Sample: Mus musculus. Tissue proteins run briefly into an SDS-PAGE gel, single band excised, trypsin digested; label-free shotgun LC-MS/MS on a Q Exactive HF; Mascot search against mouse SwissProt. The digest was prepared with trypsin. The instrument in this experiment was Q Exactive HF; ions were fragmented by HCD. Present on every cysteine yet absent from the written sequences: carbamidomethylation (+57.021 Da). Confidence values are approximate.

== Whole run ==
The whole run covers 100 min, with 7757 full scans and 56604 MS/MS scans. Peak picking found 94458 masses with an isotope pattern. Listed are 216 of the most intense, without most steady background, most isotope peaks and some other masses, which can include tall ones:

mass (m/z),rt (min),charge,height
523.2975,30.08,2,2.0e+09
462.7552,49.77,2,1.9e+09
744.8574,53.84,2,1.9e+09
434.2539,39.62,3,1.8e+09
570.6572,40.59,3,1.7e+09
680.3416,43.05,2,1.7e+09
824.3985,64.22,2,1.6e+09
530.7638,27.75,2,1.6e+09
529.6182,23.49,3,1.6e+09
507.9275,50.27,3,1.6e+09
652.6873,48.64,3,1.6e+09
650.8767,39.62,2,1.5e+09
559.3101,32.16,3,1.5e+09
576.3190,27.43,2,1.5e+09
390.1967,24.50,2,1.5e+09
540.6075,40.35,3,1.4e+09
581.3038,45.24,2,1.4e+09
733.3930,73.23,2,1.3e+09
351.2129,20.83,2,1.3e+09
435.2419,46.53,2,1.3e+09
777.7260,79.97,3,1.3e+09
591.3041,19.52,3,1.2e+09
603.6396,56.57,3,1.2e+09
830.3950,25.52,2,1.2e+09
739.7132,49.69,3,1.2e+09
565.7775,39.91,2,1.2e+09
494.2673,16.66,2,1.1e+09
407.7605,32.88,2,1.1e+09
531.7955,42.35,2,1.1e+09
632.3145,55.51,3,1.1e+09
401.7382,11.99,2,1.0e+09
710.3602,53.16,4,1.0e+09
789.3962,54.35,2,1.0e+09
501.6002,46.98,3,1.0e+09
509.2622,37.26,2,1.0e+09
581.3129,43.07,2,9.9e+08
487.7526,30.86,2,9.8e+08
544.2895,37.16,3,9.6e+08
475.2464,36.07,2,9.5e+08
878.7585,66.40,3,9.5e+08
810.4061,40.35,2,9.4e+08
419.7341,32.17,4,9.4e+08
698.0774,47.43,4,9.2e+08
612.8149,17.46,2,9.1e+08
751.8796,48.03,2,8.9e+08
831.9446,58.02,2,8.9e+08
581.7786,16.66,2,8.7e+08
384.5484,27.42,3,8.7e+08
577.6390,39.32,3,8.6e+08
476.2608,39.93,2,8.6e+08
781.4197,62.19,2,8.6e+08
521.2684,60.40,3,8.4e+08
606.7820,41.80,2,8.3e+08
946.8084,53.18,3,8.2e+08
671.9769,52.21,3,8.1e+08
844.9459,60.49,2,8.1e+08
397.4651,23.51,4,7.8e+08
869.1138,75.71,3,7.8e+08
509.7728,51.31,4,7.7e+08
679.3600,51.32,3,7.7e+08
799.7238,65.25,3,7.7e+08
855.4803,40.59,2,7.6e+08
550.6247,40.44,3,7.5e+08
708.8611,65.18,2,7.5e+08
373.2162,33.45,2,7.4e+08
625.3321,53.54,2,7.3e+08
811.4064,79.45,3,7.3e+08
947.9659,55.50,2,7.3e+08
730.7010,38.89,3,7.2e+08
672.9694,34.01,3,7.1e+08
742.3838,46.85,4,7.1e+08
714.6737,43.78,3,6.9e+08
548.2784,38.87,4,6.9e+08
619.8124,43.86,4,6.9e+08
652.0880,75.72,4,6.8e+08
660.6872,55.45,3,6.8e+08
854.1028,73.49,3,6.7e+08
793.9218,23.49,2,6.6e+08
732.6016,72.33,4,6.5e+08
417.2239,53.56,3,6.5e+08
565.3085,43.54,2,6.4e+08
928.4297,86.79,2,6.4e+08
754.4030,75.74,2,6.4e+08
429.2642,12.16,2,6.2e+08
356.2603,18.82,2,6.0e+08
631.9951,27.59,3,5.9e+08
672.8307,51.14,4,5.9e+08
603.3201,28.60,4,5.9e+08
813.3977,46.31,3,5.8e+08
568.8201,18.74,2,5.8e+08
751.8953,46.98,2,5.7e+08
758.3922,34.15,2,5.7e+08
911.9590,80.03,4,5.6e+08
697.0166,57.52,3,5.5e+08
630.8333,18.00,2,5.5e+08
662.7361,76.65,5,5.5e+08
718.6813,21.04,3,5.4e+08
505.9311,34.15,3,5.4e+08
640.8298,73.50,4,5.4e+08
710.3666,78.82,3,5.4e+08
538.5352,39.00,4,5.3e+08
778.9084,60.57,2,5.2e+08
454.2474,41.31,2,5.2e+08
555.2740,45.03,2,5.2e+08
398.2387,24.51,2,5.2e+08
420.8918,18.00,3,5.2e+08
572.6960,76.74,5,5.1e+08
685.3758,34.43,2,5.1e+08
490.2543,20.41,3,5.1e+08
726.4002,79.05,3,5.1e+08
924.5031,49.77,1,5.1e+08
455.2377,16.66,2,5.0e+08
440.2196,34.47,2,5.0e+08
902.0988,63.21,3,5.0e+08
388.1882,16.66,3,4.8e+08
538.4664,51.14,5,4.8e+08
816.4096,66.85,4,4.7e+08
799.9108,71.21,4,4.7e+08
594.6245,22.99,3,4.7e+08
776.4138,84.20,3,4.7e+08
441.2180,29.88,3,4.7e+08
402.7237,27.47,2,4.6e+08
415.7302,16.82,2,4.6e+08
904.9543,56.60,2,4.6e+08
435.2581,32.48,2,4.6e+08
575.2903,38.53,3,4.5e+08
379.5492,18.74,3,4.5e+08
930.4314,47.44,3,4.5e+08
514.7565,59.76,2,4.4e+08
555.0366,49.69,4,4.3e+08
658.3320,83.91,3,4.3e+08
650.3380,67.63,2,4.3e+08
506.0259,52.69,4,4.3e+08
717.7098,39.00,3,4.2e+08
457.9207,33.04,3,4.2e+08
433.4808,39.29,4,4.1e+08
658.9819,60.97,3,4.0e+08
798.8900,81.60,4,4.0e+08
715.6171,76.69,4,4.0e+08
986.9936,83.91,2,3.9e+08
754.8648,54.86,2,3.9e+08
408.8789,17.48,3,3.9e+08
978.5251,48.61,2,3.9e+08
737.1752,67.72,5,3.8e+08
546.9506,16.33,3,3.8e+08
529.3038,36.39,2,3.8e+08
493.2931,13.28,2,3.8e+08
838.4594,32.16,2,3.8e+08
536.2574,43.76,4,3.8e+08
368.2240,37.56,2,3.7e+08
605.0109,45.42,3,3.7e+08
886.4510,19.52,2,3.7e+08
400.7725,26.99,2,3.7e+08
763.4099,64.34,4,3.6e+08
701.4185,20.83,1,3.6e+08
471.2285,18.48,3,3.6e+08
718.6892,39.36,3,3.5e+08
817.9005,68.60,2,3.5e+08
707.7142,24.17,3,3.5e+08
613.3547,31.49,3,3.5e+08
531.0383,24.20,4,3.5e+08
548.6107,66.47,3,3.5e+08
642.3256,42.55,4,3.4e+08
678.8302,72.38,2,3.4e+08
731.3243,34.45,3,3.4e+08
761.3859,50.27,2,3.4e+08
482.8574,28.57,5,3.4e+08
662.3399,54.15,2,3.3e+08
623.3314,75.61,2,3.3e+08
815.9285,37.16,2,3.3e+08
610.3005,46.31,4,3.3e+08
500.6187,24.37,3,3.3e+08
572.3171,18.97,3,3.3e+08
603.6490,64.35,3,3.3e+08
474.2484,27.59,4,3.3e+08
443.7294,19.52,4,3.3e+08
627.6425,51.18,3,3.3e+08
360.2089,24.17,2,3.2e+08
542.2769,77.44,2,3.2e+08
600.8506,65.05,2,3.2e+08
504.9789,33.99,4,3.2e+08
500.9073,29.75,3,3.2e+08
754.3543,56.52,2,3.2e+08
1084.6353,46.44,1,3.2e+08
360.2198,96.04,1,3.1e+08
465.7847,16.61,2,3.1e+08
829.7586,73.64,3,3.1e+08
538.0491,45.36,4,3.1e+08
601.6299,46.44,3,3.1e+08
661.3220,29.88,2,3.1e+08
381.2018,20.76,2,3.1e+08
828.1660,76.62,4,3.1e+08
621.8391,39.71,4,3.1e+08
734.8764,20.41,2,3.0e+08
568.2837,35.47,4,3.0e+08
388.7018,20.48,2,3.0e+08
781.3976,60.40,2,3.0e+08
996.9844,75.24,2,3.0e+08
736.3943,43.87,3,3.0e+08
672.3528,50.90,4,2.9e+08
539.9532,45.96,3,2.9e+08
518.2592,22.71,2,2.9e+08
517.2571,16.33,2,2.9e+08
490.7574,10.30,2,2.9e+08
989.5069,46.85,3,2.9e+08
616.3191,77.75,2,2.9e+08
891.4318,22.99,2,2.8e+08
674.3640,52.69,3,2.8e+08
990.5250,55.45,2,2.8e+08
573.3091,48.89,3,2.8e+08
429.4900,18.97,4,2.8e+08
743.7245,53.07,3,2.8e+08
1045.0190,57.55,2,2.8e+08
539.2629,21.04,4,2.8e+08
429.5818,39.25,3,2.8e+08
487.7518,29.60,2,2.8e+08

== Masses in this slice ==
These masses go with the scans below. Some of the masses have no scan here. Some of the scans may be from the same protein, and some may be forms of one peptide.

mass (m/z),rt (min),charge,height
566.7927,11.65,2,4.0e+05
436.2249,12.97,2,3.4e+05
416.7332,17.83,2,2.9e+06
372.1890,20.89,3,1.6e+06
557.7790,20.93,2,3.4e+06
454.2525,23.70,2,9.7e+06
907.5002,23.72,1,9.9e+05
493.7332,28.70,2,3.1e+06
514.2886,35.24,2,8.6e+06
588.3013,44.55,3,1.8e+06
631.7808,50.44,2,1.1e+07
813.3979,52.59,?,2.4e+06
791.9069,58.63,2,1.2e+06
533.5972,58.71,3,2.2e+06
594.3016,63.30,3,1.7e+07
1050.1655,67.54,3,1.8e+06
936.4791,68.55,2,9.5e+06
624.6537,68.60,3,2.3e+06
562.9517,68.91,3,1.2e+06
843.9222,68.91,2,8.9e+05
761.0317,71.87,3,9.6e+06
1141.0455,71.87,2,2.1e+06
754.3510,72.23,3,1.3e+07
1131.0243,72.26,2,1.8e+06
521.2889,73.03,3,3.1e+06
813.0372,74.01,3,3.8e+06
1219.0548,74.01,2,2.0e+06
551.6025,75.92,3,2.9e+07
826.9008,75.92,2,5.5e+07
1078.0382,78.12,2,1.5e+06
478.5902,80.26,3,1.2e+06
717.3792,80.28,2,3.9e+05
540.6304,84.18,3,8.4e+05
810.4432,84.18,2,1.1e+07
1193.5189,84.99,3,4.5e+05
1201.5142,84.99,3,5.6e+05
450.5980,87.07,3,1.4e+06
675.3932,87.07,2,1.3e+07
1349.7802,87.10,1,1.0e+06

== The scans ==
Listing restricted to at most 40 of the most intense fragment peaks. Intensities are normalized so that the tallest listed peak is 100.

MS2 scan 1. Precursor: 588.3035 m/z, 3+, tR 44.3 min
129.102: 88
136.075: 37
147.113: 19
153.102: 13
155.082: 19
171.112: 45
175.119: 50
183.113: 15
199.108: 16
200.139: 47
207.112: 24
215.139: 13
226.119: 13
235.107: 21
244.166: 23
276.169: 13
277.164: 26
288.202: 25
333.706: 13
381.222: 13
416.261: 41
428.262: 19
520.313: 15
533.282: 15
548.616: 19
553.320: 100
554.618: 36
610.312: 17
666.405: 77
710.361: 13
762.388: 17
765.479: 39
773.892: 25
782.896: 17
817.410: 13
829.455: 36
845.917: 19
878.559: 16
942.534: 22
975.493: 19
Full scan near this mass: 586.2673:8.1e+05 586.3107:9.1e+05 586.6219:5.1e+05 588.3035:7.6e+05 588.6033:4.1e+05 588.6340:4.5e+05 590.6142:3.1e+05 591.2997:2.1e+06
Matched peaks: no assignments
Peptide: none found

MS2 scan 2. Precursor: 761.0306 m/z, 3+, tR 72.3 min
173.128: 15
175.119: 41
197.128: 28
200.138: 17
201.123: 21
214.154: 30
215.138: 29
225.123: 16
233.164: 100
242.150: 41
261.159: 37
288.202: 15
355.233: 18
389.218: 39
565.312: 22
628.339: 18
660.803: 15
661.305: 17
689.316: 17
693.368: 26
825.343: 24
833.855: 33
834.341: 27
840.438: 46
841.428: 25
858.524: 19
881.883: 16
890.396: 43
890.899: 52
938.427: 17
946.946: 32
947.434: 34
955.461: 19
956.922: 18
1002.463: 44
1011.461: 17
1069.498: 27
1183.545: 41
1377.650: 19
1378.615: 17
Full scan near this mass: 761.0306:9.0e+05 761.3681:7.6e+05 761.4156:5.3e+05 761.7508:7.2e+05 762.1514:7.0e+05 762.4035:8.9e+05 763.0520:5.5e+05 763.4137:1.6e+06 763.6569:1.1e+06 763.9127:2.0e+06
Matched peaks: y1 = 175.119, internal LQ-CO = 214.154, a2 = 233.164, internal LQ = 242.150, b2 = 261.159, y2 = 288.202, internal LQL = 355.233, b3 = 389.218, y4 = 565.312, y10^2+ = 660.803, y10^2+ 13C = 661.305, y11^2+ = 689.316, y5 = 693.368, y13-NH3^2+ = 825.343, y13^2+ = 833.855, y6 = 840.438, y14-NH3^2+ = 881.883, y14^2+ = 890.396, y14^2+ 13C = 890.899, y7-NH3 = 938.427, y15^2+ = 946.946, y7 = 955.461, y16-NH3^2+ = 1002.463, y8 = 1069.498, y9 = 1183.545
Peptide: FLQLLCEGHNNDFQNYLR - near certain, 99%
Source protein: Ryanodine receptor 1 (Ryr1, E9PZQ0)

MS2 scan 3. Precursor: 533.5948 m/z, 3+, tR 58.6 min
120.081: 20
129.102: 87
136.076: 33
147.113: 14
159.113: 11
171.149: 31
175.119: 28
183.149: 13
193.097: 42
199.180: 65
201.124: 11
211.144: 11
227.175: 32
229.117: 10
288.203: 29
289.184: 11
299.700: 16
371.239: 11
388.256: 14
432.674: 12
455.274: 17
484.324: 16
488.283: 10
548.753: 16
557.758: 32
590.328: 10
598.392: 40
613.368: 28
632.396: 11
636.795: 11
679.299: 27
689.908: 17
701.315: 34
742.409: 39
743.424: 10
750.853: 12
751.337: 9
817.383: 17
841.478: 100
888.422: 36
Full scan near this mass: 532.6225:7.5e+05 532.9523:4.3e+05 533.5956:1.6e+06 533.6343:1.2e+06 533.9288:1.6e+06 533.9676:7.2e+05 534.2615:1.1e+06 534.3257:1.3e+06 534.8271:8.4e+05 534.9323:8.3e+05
Matched peaks: Imm-F = 120.081, y1-H2O = 129.102, y1 = 147.113, b8^2+ = 432.674, y10-H2O^2+ = 548.753, y10^2+ = 557.758, y13^2+ = 679.299, y8 = 888.422
Peptide: LKGADPEDVITGAFK, carrying a calcium ion in place of two protons (+37.947 Da) at an undetermined site - toss-up, 40%
Source protein: Myosin regulatory light chain 11 (Myl11, P97457), if the peptide is right

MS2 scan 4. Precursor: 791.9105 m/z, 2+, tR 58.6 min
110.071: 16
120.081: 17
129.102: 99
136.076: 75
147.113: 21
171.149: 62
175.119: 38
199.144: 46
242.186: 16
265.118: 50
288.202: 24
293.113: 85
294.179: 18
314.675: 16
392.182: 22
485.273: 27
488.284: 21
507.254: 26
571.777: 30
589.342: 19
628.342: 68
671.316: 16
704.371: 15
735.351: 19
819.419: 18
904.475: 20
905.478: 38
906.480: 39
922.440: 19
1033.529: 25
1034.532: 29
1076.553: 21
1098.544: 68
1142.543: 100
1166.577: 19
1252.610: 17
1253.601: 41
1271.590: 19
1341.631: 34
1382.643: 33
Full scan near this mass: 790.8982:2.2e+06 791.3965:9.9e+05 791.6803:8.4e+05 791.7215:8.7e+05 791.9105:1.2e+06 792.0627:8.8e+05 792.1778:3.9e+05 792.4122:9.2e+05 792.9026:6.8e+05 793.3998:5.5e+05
Matched peaks: Imm-F = 120.081, y1-H2O = 129.102, y1 = 147.113, b2 = 242.186, y2 = 294.179, b5 = 485.273, y13^2+ = 671.316, y10 = 1098.544, y13 = 1341.631
Peptide: LKGADPEDVITGAFK plus a sodium ion in place of a proton (+21.982 Da), site not determined - toss-up, 40%
Source protein: Myosin regulatory light chain 11 (Myl11, P97457), if the peptide is right

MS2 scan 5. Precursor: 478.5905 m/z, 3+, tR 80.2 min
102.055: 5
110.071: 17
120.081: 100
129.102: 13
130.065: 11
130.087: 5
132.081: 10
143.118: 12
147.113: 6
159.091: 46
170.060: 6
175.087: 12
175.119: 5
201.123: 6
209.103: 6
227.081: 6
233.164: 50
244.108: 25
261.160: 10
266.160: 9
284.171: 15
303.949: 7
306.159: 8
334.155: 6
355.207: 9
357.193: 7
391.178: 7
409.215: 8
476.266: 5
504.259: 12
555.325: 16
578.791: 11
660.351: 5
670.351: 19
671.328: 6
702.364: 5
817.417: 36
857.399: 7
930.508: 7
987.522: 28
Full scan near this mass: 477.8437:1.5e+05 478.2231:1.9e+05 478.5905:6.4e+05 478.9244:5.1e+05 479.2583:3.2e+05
Matched peaks: Imm-H = 110.071, Imm-F = 120.081, y1-H2O = 129.102, y1-NH3 = 130.087, y1 = 147.113, Imm-W = 159.091, internal SL = 201.123, internal AH = 209.103, a2 = 233.164, internal WG = 244.108, b2 = 261.160, y2-H2O = 266.160, y2 = 284.171, internal FW-CO = 306.159, internal FW = 334.155, y3 = 355.207, internal WGI = 357.193, internal FWG = 391.178, y7^2+ = 409.215, a4 = 476.266, b4 = 504.259, y5 = 555.325, y10-NH3^2+ = 578.791, y6 = 670.351, y7 = 817.417, y8 = 930.508, y9 = 987.522
Peptide: LFWGIFDSLAHK - near certain, 99%
Source protein: Ryanodine receptor 1 (Ryr1, E9PZQ0)

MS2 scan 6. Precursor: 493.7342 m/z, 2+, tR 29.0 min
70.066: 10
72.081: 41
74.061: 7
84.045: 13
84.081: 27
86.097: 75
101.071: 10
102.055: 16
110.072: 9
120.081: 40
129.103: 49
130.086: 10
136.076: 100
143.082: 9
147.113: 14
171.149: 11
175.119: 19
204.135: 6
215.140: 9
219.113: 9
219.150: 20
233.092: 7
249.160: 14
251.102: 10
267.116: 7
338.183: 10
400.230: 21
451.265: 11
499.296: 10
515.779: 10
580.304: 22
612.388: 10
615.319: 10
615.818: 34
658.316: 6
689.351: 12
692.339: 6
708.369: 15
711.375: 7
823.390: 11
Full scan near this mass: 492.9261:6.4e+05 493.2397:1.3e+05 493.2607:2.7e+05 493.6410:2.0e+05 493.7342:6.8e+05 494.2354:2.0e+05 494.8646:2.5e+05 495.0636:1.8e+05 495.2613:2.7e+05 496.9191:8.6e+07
Matched peaks: Imm-E-H2O = 84.045, Imm-L/I = 86.097, Imm-Q = 101.071, Imm-E = 102.055, Imm-Y = 136.076, y1 = 175.119, a2 = 251.102, y2 = 338.183, y3 = 451.265, y4 = 580.304, y5 = 708.369, y6 = 823.390
Peptide: YDQELYR - near certain, 99%
Source protein: Ryanodine receptor 1 (Ryr1, E9PZQ0)

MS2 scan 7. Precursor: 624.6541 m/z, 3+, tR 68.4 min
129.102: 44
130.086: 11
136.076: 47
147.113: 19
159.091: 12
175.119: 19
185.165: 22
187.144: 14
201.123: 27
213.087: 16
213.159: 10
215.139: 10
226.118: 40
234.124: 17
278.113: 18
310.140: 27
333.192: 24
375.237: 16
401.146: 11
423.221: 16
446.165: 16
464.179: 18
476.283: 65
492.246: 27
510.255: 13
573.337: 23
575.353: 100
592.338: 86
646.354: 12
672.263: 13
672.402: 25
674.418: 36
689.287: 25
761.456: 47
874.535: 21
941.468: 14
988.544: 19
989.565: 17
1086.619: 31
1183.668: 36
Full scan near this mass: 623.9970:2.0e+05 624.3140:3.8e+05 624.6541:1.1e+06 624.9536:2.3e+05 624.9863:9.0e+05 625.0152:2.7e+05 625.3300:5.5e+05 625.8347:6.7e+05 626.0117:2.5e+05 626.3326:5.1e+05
Matched peaks: Imm-Y = 136.076, y1 = 175.119, internal TL-CO = 187.144, internal LS = 201.123, internal PD = 213.087, internal TL = 215.139, internal PQ = 226.118, internal YN = 278.113, internal PPD = 310.140, y3 = 375.237, internal PPDL = 423.221, b4-H2O = 446.165, b4 = 464.179, y4 = 476.283, internal PPDLS = 510.255, y5 = 575.353, y11^2+ = 592.338, b6-NH3 = 672.263, y6 = 674.418, b6 = 689.287, y7 = 761.456, y8 = 874.535, y9 = 989.565, y10 = 1086.619, y11 = 1183.668
Peptide: EGYNPQPPDLSVVTLSR - near certain, 99%
Source protein: Ryanodine receptor 1 (Ryr1, E9PZQ0)

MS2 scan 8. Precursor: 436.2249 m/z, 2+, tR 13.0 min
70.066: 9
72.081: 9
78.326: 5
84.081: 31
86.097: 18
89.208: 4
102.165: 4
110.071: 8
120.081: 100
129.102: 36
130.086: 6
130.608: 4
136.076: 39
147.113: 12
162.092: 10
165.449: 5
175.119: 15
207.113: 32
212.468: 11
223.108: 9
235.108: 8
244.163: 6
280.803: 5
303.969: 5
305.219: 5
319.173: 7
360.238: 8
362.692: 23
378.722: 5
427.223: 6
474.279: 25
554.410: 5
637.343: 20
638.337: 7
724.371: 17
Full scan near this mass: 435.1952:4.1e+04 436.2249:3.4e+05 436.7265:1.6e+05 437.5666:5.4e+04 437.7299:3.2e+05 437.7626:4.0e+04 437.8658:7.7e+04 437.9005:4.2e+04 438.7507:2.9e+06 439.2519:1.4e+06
Matched peaks: Imm-K-NH3 = 84.081, Imm-F = 120.081, Imm-Y = 136.076, y1 = 175.119, a2 = 207.113, b2 = 235.108, y5^2+ = 319.173, y3 = 360.238, y6^2+ = 362.692, parent-H2O^2+ = 427.223, y4 = 474.279, y5 = 637.343, y6 = 724.371
Peptide: FSYNGKR - near certain, 99%
Source protein: Cytosolic 5'-nucleotidase 3A (Nt5c3a, Q9D020)

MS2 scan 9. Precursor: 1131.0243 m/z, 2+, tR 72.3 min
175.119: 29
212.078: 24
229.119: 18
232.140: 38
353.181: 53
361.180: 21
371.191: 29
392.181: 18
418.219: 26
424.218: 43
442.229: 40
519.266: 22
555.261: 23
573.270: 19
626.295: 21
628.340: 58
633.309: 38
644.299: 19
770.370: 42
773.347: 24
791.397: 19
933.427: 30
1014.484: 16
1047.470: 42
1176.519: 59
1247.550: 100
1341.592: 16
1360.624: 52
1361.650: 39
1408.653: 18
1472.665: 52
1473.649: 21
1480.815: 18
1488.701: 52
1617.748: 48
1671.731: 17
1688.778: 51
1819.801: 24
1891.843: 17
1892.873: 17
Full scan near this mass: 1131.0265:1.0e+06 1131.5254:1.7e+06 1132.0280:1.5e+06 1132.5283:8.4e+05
Matched peaks: y1 = 175.119, y2 = 232.140, b3-H2O = 353.181, b3 = 371.191, y3 = 418.219, b4-H2O = 424.218, b4 = 442.229, y4 = 519.266, b5-H2O = 555.261, b5 = 573.270, b6-H2O = 626.295, y5 = 633.309, b6 = 644.299, y6 = 770.370, b7 = 773.347, y7 = 933.427, b9 = 1014.484, y8 = 1047.470, y9 = 1176.519, y10 = 1247.550, y11 = 1360.624, b13-H2O = 1473.649, y12 = 1488.701, y13 = 1617.748, y14-NH3 = 1671.731, y14 = 1688.778, y15 = 1819.801
Peptide: ELQAMAEQLAENYHNTWGR - near certain, 99%
Source protein: Ryanodine receptor 1 (Ryr1, E9PZQ0)

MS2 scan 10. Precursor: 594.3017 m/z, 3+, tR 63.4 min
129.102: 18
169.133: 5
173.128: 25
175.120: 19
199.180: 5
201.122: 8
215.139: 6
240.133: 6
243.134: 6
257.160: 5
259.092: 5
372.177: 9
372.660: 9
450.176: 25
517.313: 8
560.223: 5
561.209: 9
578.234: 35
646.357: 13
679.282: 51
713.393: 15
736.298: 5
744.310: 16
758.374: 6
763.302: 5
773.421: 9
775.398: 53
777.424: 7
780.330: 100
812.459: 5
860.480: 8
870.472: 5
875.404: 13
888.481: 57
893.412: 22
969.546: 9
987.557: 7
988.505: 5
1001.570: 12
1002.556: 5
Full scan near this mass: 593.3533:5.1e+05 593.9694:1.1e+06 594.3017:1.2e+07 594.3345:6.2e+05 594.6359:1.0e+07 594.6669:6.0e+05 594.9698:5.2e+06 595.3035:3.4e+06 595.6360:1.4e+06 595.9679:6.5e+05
Matched peaks: y1 = 175.120, internal LT = 215.139, b2-NH3 = 240.133, internal LE = 243.134, b2 = 257.160, internal EE = 259.092, internal LEE = 372.177, y3 = 450.176, b4 = 517.313, y4-H2O = 560.223, y4-NH3 = 561.209, y4 = 578.234, b5 = 646.357, y5 = 679.282, b6-NH3 = 758.374, y6-NH3 = 763.302, b6 = 775.398, y6 = 780.330, b7-H2O = 870.472, y7-H2O = 875.404, b7 = 888.481, y7 = 893.412, b8 = 1001.570
Peptide: KQFLEELLTTQCDR - near certain, 99%
Source protein: Myosin regulatory light chain 11 (Myl11, P97457)

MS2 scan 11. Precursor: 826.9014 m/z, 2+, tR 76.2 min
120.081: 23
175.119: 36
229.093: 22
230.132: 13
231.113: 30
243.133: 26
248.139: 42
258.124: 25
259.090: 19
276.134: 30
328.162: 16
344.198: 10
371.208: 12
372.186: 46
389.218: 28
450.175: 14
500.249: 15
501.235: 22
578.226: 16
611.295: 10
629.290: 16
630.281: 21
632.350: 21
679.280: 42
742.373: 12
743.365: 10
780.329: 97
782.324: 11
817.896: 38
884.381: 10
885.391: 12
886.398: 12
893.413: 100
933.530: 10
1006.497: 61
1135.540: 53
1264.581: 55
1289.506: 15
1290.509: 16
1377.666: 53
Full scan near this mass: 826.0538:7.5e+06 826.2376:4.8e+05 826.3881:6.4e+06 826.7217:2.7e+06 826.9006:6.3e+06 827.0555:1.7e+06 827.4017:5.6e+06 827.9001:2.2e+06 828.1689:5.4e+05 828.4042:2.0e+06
Against scan 10, the neutral mass is about 128.10 Da lighter. The peaks in common include that scan's y1, y3, y5, y6 and y7. Moved by the same mass: that scan's b4 to 389.218 (b3 here).
Matched peaks: Imm-F = 120.081, y1 = 175.119, internal LE = 243.133, a2 = 248.139, b2-H2O = 258.124, internal EE = 259.090, b2 = 276.134, b3-H2O = 371.208, b3 = 389.218, y3 = 450.175, b4-H2O = 500.249, b4-NH3 = 501.235, b5-H2O = 629.290, b5-NH3 = 630.281, y5 = 679.280, b6-H2O = 742.373, b6-NH3 = 743.365, y6 = 780.329, parent-H2O^2+ = 817.896, y7 = 893.413, y8 = 1006.497, y9 = 1135.540, y10 = 1264.581, y11 = 1377.666
Peptide: QFLEELLTTQCDR - near certain, 99%
Source protein: Myosin regulatory light chain 11 (Myl11, P97457)

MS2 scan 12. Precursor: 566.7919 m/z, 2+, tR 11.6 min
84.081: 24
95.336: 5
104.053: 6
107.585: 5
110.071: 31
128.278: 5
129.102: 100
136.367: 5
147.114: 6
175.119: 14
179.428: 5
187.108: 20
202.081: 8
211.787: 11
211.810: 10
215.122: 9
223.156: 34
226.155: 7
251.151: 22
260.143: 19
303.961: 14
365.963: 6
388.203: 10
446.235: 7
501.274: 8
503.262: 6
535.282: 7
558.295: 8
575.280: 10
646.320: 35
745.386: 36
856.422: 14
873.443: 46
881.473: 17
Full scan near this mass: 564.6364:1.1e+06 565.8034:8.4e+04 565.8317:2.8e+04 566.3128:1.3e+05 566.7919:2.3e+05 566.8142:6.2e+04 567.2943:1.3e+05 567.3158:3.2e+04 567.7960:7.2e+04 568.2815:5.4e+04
Matched peaks: Imm-K-NH3 = 84.081, Imm-M = 104.053, y1 = 175.119, b2 = 260.143, b3 = 388.203, y4 = 446.235, y9^2+ = 501.274, y5 = 575.280, y6 = 646.320, y7 = 745.386, y8-NH3 = 856.422, y8 = 873.443
Peptide: MKQVAEEAAR - near certain, 99%
Source protein: Plectin (Plec, Q9QXS1)

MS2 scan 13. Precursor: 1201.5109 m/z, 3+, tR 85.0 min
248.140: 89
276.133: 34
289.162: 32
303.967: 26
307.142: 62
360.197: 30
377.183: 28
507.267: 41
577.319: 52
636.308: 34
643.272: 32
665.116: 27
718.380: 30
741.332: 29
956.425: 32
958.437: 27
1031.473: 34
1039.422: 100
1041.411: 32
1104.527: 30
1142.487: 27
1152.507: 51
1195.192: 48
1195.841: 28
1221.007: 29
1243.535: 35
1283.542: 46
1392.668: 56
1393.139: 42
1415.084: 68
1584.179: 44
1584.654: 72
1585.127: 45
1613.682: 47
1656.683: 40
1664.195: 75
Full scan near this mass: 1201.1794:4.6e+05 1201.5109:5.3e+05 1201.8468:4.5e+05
Matched peaks: a2 = 248.140, b2 = 276.133, y2 = 289.162, y3 = 360.197, b3 = 377.183, y4 = 507.267, y5 = 636.308, b6-NH3 = 643.272, b9-NH3 = 1031.473, y8 = 1039.422, y9 = 1152.507, parent-NH3^3+ = 1195.841, y10 = 1283.542, y27^2+ = 1613.682, y28^2+ = 1664.195
Peptide: QFTGPEIQFLLSCSEADENEMINCEEFANR and an aluminium ion in place of three protons (+23.958 Da), position not fixed by the fragments - toss-up, 40%
Source protein: Ryanodine receptor 1 (Ryr1, E9PZQ0), if the peptide is right

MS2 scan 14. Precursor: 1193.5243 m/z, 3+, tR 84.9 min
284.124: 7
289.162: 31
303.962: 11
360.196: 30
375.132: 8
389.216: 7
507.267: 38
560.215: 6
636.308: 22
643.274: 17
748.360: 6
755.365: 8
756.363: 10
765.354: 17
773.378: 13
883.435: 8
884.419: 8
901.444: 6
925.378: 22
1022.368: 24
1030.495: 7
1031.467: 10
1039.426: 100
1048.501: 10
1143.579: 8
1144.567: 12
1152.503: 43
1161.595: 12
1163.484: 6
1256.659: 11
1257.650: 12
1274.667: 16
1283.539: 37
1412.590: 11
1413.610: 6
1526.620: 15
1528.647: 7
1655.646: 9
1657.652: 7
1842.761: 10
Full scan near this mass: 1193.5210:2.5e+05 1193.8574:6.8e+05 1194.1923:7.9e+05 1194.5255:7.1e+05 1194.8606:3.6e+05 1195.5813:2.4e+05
Matched peaks: internal GPE = 284.124, y2 = 289.162, y3 = 360.196, internal NEM = 375.132, internal IQF = 389.216, y4 = 507.267, y5 = 636.308, b6-NH3 = 643.274, b7-H2O = 755.365, b7-NH3 = 756.363, y6 = 765.354, b7 = 773.378, b8-H2O = 883.435, b8-NH3 = 884.419, b8 = 901.444, y7 = 925.378, b9-H2O = 1030.495, b9-NH3 = 1031.467, y8 = 1039.426, b9 = 1048.501, b10-H2O = 1143.579, b10-NH3 = 1144.567, y9 = 1152.503, b10 = 1161.595, b11-H2O = 1256.659, b11-NH3 = 1257.650, b11 = 1274.667, y10 = 1283.539, y11 = 1412.590, y12 = 1526.620, y13 = 1655.646
Peptide: QFTGPEIQFLLSCSEADENEMINCEEFANR - near certain, 99%
Source protein: Ryanodine receptor 1 (Ryr1, E9PZQ0)

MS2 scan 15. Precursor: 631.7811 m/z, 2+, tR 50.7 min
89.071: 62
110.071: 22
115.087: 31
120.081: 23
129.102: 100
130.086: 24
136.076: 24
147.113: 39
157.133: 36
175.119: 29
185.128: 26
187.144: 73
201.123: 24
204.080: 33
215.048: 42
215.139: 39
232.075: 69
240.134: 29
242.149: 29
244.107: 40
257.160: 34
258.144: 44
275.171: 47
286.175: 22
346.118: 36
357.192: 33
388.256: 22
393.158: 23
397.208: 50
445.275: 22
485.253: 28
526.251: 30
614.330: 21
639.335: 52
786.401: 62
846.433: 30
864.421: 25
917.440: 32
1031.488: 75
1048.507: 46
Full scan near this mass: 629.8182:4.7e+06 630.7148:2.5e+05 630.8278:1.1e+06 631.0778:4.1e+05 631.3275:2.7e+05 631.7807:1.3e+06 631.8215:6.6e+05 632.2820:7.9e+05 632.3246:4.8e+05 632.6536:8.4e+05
Matched peaks: Imm-F = 120.081, y1-H2O = 129.102, y1-NH3 = 130.086, Imm-Y = 136.076, y1 = 147.113, a2 = 204.080, b2 = 232.075, b3 = 346.118, internal NMF = 393.158, y3 = 397.208, y4 = 526.251, y5 = 639.335, y6 = 786.401, y7 = 917.440, y8 = 1031.488
Peptide: ACNMFLESYK - near certain, 99%
Source protein: Ryanodine receptor 1 (Ryr1, E9PZQ0)

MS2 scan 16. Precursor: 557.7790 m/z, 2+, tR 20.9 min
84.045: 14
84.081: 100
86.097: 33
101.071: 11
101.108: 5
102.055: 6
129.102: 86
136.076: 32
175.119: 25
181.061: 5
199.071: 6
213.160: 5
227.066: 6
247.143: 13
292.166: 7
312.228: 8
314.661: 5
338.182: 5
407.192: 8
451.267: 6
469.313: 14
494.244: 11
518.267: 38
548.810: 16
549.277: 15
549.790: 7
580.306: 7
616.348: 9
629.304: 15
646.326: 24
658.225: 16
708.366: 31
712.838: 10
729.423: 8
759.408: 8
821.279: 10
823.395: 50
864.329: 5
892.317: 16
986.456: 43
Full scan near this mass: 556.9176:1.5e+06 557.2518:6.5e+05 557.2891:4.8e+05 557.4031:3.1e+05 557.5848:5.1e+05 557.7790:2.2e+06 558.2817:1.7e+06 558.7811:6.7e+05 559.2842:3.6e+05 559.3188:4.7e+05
Relative to scan 6, this peptide measures about 128.09 Da heavier. Shared peaks include scan 6's y1, y2, y3, y4, y5 and y6.
Matched peaks: Imm-E-H2O = 84.045, Imm-K-NH3 = 84.081, Imm-L/I = 86.097, Imm-Q = 101.071, a1 = 101.108, Imm-E = 102.055, Imm-Y = 136.076, y1 = 175.119, b2 = 292.166, y2 = 338.182, b3 = 407.192, y3 = 451.267, y4 = 580.306, y5 = 708.366, y6 = 823.395, y7 = 986.456
Peptide: KYDQELYR - near certain, 99%
Source protein: Ryanodine receptor 1 (Ryr1, E9PZQ0)

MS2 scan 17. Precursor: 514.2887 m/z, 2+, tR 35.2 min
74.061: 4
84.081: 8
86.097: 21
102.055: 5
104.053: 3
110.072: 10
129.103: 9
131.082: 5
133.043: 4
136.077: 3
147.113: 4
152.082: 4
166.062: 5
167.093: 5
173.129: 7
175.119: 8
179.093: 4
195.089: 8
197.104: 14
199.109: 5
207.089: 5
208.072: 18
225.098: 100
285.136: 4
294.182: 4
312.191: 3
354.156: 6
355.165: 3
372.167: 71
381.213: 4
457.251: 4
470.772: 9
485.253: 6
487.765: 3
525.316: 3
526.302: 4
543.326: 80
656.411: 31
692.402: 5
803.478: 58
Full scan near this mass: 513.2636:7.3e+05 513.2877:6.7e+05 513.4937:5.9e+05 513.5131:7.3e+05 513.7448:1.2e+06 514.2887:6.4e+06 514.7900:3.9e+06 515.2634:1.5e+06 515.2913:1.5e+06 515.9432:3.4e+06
Matched peaks: Imm-T = 74.061, Imm-L/I = 86.097, Imm-H = 110.072, y1 = 175.119, a2 = 197.104, internal PT = 199.109, b2-H2O = 207.089, b2 = 225.098, internal HF = 285.136, internal IPT-H2O = 294.182, internal IPT = 312.191, b3-H2O = 354.156, b3 = 372.167, y8^2+ = 470.772, b4 = 485.253, y5-H2O = 525.316, y5-NH3 = 526.302, y5 = 543.326, y6 = 656.411, y7 = 803.478
Peptide: SHFIPTIGR - near certain, 99%
Source protein: Ryanodine receptor 1 (Ryr1, E9PZQ0)

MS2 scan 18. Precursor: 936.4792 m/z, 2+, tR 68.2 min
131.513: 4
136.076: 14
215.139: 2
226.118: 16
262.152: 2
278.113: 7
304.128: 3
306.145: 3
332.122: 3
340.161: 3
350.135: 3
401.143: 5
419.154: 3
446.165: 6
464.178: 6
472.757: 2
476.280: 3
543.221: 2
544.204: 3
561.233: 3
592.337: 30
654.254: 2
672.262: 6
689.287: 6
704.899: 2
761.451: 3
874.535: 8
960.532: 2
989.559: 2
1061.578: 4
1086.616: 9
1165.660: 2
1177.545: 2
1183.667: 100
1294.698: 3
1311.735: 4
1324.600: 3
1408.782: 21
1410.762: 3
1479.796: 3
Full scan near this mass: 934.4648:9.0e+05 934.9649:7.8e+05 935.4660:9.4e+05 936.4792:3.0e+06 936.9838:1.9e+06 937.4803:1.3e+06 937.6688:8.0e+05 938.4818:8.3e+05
The same neutral mass as scan 7, at another charge and at about the same time. Recurring here: scan 7's b6, y4, y7, y8, y9, y10, y11 and y11^2+.
Matched peaks: Imm-Y = 136.076, internal TL = 215.139, internal PQ = 226.118, y2 = 262.152, internal YN = 278.113, b3-H2O = 332.122, internal NPQ = 340.161, b3 = 350.135, b4-H2O = 446.165, b4 = 464.178, y4 = 476.280, b5-H2O = 543.221, b5-NH3 = 544.204, b5 = 561.233, y11^2+ = 592.337, b6-NH3 = 672.262, b6 = 689.287, y13^2+ = 704.899, y7 = 761.451, y8 = 874.535, y9 = 989.559, y10 = 1086.616, y11-H2O = 1165.660, y11 = 1183.667, y12-NH3 = 1294.698, y12 = 1311.735, y13 = 1408.782
Peptide: EGYNPQPPDLSVVTLSR - near certain, 99%
Source protein: Ryanodine receptor 1 (Ryr1, E9PZQ0)

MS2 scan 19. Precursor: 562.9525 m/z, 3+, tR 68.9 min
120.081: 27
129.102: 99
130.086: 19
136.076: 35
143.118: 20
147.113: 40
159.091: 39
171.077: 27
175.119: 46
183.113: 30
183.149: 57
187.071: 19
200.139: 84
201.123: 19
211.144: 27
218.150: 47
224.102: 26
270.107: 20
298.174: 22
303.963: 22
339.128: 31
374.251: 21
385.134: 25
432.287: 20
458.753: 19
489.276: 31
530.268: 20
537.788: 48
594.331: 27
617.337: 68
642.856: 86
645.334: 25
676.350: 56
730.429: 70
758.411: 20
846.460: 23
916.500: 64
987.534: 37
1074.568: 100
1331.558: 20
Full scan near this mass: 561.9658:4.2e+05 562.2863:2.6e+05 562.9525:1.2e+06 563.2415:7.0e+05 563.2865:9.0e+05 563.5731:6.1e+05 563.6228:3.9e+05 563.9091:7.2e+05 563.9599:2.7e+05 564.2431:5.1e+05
Matched peaks: Imm-W = 159.091, y1 = 175.119, internal LS-H2O = 183.113, internal PL-CO = 183.149, internal AD = 187.071, internal AK = 200.139, internal LS = 201.123, internal PL = 211.144, b3-H2O = 270.107, internal PLS = 298.174, y3 = 374.251, b4-H2O = 385.134, y7^2+ = 458.753, y4 = 489.276, y9^2+ = 537.788, y10^2+ = 594.331, y5 = 617.337, y11^2+ = 642.856, y7 = 916.500, y8 = 987.534, y9 = 1074.568
Peptide: ESADPLSAWLQDAKR - near certain, 99%
Source protein: Plectin (Plec, Q9QXS1)

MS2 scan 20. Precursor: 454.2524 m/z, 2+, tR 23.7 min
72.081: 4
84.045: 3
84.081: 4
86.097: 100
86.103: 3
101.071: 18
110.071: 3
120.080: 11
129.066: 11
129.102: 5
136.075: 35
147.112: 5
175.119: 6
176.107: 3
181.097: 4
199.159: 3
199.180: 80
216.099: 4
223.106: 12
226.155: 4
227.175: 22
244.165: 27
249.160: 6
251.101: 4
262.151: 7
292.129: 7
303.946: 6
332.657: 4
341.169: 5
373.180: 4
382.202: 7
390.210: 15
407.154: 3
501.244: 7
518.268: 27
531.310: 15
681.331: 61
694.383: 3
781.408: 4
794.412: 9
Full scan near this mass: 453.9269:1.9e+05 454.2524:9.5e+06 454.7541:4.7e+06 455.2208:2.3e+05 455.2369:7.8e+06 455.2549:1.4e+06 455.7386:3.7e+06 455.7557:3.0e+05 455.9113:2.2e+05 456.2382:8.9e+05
Matched peaks: Imm-Q-NH3 = 84.045, Imm-L/I = 86.097, Imm-Q = 101.071, Imm-Y = 136.075, y1 = 175.119, a2 = 199.180, internal QS = 216.099, b2 = 227.175, y2 = 262.151, internal YQ = 292.129, y5-NH3^2+ = 332.657, y5^2+ = 341.169, y3-NH3 = 373.180, y3 = 390.210, y4-NH3 = 501.244, y4 = 518.268, y5 = 681.331, y6 = 794.412
Peptide: LLYQQSR - near certain, 99%
Source protein: Ryanodine receptor 1 (Ryr1, E9PZQ0)

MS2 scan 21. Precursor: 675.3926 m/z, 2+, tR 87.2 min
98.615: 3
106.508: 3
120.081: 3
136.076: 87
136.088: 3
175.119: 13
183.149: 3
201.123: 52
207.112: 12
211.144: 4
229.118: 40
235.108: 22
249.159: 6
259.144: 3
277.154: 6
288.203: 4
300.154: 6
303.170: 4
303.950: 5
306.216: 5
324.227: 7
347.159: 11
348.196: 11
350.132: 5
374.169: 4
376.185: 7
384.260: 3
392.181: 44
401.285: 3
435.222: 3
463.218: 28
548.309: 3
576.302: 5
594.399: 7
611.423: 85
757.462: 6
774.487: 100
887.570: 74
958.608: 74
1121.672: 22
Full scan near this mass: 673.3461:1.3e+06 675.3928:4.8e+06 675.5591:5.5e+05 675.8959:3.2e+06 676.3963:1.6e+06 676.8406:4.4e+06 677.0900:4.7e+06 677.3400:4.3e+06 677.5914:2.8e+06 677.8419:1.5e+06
Matched peaks: Imm-Y = 136.076, y1 = 175.119, internal PL-CO = 183.149, a2 = 201.123, internal YA-CO = 207.112, internal PL = 211.144, b2 = 229.118, internal YA = 235.108, internal LY-CO = 249.159, internal LY = 277.154, y2 = 288.203, y5^2+ = 306.216, internal PLL = 324.227, b3-H2O = 374.169, y3-NH3 = 384.260, b3 = 392.181, y3 = 401.285, a4 = 435.222, b4 = 463.218, a5 = 548.309, b5 = 576.302, y5-NH3 = 594.399, y5 = 611.423, y6-NH3 = 757.462, y6 = 774.487, y7 = 887.570, y8 = 958.608, y9 = 1121.672
Peptide: DLYALYPLLIR - near certain, 99%
Source protein: Ryanodine receptor 1 (Ryr1, E9PZQ0)

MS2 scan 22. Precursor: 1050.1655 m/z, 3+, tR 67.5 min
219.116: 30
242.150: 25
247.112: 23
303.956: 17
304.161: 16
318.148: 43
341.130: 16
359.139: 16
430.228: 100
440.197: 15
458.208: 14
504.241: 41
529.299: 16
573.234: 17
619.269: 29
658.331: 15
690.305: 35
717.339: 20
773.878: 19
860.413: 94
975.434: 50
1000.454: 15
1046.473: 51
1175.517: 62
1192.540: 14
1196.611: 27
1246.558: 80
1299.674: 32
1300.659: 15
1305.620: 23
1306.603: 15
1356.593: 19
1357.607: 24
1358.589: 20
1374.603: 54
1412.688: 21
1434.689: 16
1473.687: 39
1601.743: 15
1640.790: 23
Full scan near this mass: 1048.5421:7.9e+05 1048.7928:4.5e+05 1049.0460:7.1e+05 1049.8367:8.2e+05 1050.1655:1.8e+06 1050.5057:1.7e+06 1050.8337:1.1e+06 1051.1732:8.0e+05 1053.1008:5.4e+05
Matched peaks: no assignments
Peptide: no reliable match
Part of the spectrum fits: M(ox)VALM(ox)QEKNDLQLQVQAEADGLADAEER/3 at m/z 1049.84, with b2 = 247.112, y2 = 304.161, b3 = 318.148, y4 = 504.241, y5 = 619.269, y6 = 690.305, y8 = 860.413, y9 = 975.434, y10 = 1046.473, y11 = 1175.517, b10 = 1192.540, y12 = 1246.558, b11 = 1305.620, y14 = 1473.687, y15 = 1601.743

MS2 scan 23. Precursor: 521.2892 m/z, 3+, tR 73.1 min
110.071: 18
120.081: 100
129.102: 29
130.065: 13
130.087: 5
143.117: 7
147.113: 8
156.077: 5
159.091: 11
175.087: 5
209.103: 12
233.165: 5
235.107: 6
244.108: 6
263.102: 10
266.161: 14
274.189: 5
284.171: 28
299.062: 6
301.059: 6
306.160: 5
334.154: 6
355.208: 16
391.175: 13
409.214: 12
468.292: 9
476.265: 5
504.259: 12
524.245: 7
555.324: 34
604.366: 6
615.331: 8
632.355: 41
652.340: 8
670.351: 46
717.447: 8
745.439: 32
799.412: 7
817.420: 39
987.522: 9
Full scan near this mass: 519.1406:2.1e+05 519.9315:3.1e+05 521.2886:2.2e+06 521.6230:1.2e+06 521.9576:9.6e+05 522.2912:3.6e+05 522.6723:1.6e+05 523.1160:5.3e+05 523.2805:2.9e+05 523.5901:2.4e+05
Relative to scan 5, the neutral mass is about 128.10 Da heavier. Recurring here: scan 5's y1, y2, y3, y5, y6, y7, y7^2+ and y9. Moved by the same mass: scan 5's b4 to 632.355 (b5 here).
Matched peaks: Imm-H = 110.071, Imm-F = 120.081, y1-H2O = 129.102, y1-NH3 = 130.087, y1 = 147.113, Imm-W = 159.091, internal AH = 209.103, internal FD-CO = 235.107, internal WG = 244.108, internal FD = 263.102, y2-H2O = 266.161, y2 = 284.171, internal FW-CO = 306.160, internal FW = 334.154, y3 = 355.208, internal FWG = 391.175, y7^2+ = 409.214, y4 = 468.292, internal LFWG = 504.259, y5 = 555.324, b5-NH3 = 615.331, b5 = 632.355, y6-H2O = 652.340, y6 = 670.351, a6 = 717.447, b6 = 745.439, y7-H2O = 799.412, y7 = 817.420, y9 = 987.522
Peptide: KLFWGIFDSLAHK - near certain, 99%
Source protein: Ryanodine receptor 1 (Ryr1, E9PZQ0)

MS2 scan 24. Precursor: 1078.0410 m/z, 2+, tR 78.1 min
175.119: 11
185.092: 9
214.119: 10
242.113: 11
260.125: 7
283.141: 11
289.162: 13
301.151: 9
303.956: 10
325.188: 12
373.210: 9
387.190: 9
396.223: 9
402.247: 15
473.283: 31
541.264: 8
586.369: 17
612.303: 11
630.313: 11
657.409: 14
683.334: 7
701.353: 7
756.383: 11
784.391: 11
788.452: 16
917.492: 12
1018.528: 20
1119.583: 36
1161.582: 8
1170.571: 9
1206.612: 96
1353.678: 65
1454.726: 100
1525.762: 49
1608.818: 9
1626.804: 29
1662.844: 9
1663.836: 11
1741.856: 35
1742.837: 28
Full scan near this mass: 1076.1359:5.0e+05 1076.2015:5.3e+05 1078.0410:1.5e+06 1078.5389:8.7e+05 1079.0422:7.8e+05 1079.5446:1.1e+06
Matched peaks: y1 = 175.119, b3 = 214.119, b4-H2O = 283.141, y2 = 289.162, b4 = 301.151, internal ASLD = 387.190, b5-H2O = 396.223, y3 = 402.247, y4 = 473.283, y5 = 586.369, b7-H2O = 612.303, b7 = 630.313, y6 = 657.409, b8-H2O = 683.334, b8 = 701.353, b9-H2O = 784.391, y7 = 788.452, y8 = 917.492, y9 = 1018.528, y10 = 1119.583, y11 = 1206.612, y12 = 1353.678, y13 = 1454.726, y14 = 1525.762, y15-H2O = 1608.818, y15 = 1626.804, y16 = 1741.856
Peptide: AAASLDTATFSTTEMALALNR - near certain, 99%
Source protein: Ryanodine receptor 1 (Ryr1, E9PZQ0)

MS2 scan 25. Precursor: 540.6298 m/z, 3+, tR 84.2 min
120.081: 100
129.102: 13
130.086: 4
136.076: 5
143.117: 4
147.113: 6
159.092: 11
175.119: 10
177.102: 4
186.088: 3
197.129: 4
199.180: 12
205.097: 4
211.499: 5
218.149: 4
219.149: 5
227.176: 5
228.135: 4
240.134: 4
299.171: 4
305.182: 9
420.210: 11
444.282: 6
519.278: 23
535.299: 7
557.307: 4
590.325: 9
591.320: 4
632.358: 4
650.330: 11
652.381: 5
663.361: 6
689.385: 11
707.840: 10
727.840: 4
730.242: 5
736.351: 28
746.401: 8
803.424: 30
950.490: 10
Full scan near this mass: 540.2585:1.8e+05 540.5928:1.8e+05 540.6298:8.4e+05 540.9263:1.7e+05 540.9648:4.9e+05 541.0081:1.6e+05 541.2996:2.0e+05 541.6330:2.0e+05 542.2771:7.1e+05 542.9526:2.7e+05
Matched peaks: Imm-F = 120.081, y1-H2O = 129.102, y1-NH3 = 130.086, y1 = 147.113, Imm-W = 159.092, internal FG-CO = 177.102, a2 = 199.180, internal FG = 205.097, y2 = 218.149, b2 = 227.176, internal GGL = 228.135, y3 = 305.182, y4 = 420.210, y5 = 519.278, b5 = 557.307, y6 = 632.358, b6-H2O = 652.381, y7 = 689.385, y8 = 746.401, y9 = 803.424, y10 = 950.490
Peptide: LLWGSLFGGGLVDSAK - near certain, 99%
Source protein: Ryanodine receptor 1 (Ryr1, E9PZQ0)

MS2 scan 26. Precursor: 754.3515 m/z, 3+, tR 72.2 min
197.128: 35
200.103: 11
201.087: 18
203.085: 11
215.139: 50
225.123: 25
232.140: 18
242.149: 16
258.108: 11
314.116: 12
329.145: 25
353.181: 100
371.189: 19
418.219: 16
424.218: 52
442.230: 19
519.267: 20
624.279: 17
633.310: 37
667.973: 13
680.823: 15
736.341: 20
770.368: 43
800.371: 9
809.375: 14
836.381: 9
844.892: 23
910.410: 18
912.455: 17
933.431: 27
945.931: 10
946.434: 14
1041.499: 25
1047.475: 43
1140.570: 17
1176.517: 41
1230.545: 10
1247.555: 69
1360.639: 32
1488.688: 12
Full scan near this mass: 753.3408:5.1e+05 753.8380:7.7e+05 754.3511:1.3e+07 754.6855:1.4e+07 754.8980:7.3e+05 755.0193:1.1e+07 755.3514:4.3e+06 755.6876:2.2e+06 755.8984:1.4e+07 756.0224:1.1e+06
Same neutral mass as scan 9, in a different charge state and at about the same time. The peaks in common include scan 9's y5, y6, y7, y8, y9, y10, y11 and y12.
Matched peaks: internal QA = 200.103, internal AE = 201.087, internal AM = 203.085, a2 = 215.139, b2-H2O = 225.123, y2 = 232.140, internal LQ = 242.149, internal EQ = 258.108, internal AEQ = 329.145, b3-H2O = 353.181, b3 = 371.189, y3 = 418.219, b4-H2O = 424.218, b4 = 442.230, y4 = 519.267, y10^2+ = 624.279, y5 = 633.310, y11^2+ = 680.823, y12-NH3^2+ = 736.341, y6 = 770.368, y13-H2O^2+ = 800.371, y13^2+ = 809.375, y14-NH3^2+ = 836.381, y14^2+ = 844.892, y15^2+ = 910.410, y7 = 933.431, y16^2+ = 945.931, y16^2+ 13C = 946.434, y8 = 1047.475, y9 = 1176.517, y10 = 1247.555, y11 = 1360.639, y12 = 1488.688
Peptide: ELQAMAEQLAENYHNTWGR - near certain, 99%
Source protein: Ryanodine receptor 1 (Ryr1, E9PZQ0)

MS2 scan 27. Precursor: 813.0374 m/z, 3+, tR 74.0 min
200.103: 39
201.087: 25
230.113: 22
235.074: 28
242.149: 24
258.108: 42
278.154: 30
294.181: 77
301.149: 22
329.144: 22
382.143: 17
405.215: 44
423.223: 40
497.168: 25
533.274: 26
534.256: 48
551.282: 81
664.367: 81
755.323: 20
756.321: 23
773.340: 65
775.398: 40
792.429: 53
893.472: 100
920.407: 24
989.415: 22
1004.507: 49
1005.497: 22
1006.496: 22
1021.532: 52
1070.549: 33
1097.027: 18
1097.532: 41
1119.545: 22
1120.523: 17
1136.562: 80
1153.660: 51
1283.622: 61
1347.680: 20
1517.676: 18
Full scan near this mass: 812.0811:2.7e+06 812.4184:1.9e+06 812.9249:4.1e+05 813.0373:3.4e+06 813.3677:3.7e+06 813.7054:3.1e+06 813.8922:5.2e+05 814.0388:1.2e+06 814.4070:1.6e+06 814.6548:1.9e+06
Matched peaks: b3 = 200.103, internal AE = 201.087, internal QT = 230.113, internal SM(ox) = 235.074, internal QI = 242.149, internal QE = 258.108, y2 = 294.181, a4 = 301.149, b4 = 329.144, internal FSM(ox) = 382.143, y3-H2O = 405.215, y3 = 423.223, internal SM(ox)FD = 497.168, y4-H2O = 533.274, y4-NH3 = 534.256, y4 = 551.282, y5 = 664.367, b9-H2O = 755.323, b9-NH3 = 756.321, b9 = 773.340, y6-NH3 = 775.398, y6 = 792.429, y7 = 893.472, b10 = 920.407, y8-NH3 = 1004.507, y8 = 1021.532, y9-NH3 = 1119.545, y9 = 1136.562, y10 = 1283.622, y12 = 1517.676
Peptide: AGAEGSSNVFSM(ox)FDQTQIQEFK - near certain, 99%
Source protein: Myosin regulatory light chain 11 (Myl11, P97457)

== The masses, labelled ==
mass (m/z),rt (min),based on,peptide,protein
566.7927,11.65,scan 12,MKQVAEEAAR,Plec
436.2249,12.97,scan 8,FSYNGKR,Nt5c3a
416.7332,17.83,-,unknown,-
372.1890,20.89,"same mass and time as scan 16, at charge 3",KYDQELYR,Ryr1
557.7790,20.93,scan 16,KYDQELYR,Ryr1
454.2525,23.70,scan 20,LLYQQSR,Ryr1
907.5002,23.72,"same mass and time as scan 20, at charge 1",LLYQQSR,Ryr1
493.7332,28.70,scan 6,YDQELYR,Ryr1
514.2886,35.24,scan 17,SHFIPTIGR,Ryr1
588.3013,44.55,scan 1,unknown,-
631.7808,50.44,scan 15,ACNMFLESYK,Ryr1
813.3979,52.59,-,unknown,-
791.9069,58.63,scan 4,"LKGADPEDVITGAFK plus a sodium ion in place of a proton (+21.982 Da), site not determined (only a guess)","Myl11, if the peptide is right"
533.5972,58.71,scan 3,"LKGADPEDVITGAFK plus a calcium ion in place of two protons (+37.947 Da), site not determined (only a guess)","Myl11, if the peptide is right"
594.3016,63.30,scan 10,KQFLEELLTTQCDR,Myl11
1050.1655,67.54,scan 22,unknown,-
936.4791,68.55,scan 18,EGYNPQPPDLSVVTLSR,Ryr1
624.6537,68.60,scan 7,EGYNPQPPDLSVVTLSR,Ryr1
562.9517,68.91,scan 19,ESADPLSAWLQDAKR,Plec
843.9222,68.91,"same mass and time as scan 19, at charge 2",ESADPLSAWLQDAKR,Plec
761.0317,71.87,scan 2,FLQLLCEGHNNDFQNYLR,Ryr1
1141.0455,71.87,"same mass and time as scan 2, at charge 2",FLQLLCEGHNNDFQNYLR,Ryr1
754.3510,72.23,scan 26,ELQAMAEQLAENYHNTWGR,Ryr1
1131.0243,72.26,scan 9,ELQAMAEQLAENYHNTWGR,Ryr1
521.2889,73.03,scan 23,KLFWGIFDSLAHK,Ryr1
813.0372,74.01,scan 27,AGAEGSSNVFSM(ox)FDQTQIQEFK,Myl11
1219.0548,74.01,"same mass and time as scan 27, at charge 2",AGAEGSSNVFSM(ox)FDQTQIQEFK,Myl11
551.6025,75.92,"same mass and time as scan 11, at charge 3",QFLEELLTTQCDR,Myl11
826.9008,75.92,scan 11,QFLEELLTTQCDR,Myl11
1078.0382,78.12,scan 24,AAASLDTATFSTTEMALALNR,Ryr1
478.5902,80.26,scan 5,LFWGIFDSLAHK,Ryr1
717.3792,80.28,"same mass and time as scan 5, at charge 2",LFWGIFDSLAHK,Ryr1
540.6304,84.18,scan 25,LLWGSLFGGGLVDSAK,Ryr1
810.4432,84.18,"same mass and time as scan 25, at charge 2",LLWGSLFGGGLVDSAK,Ryr1
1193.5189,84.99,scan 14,QFTGPEIQFLLSCSEADENEMINCEEFANR,Ryr1
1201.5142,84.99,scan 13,QFTGPEIQFLLSCSEADENEMINCEEFANR + an aluminium ion in place of three protons (+23.958 Da) (site open) (only a guess),"Ryr1, if the peptide is right"
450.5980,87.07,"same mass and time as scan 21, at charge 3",DLYALYPLLIR,Ryr1
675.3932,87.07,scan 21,DLYALYPLLIR,Ryr1
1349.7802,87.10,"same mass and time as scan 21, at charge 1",DLYALYPLLIR,Ryr1

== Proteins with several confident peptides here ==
- Scans 2, 5, 6, 7, 9, 14, 15, 16, 17, 18, 20, 21, 23, 24, 25 and 26: 14 peptides of Ryanodine receptor 1 (Ryr1, E9PZQ0). These scans cover residues 2533-2553, 2678-2698, 2854-2889, 3357-3365, 3405-3415, 3650-3659, 3766-3772, 3890-3907, 4105-4134 and 4354-4369 of its 5035 residues. Scan 13 may belong here too.
- Scans 10, 11 and 27: 3 peptides of Myosin regulatory light chain 11 (Myl11, P97457). These scans cover residues 10-31 and 117-130 of its 169 residues. Scans 3 and 4 may belong here too.
- Scans 12 and 19: 2 peptides of Plectin (Plec, Q9QXS1). These scans cover residues 1359-1373 and 2418-2427 of its 4691 residues.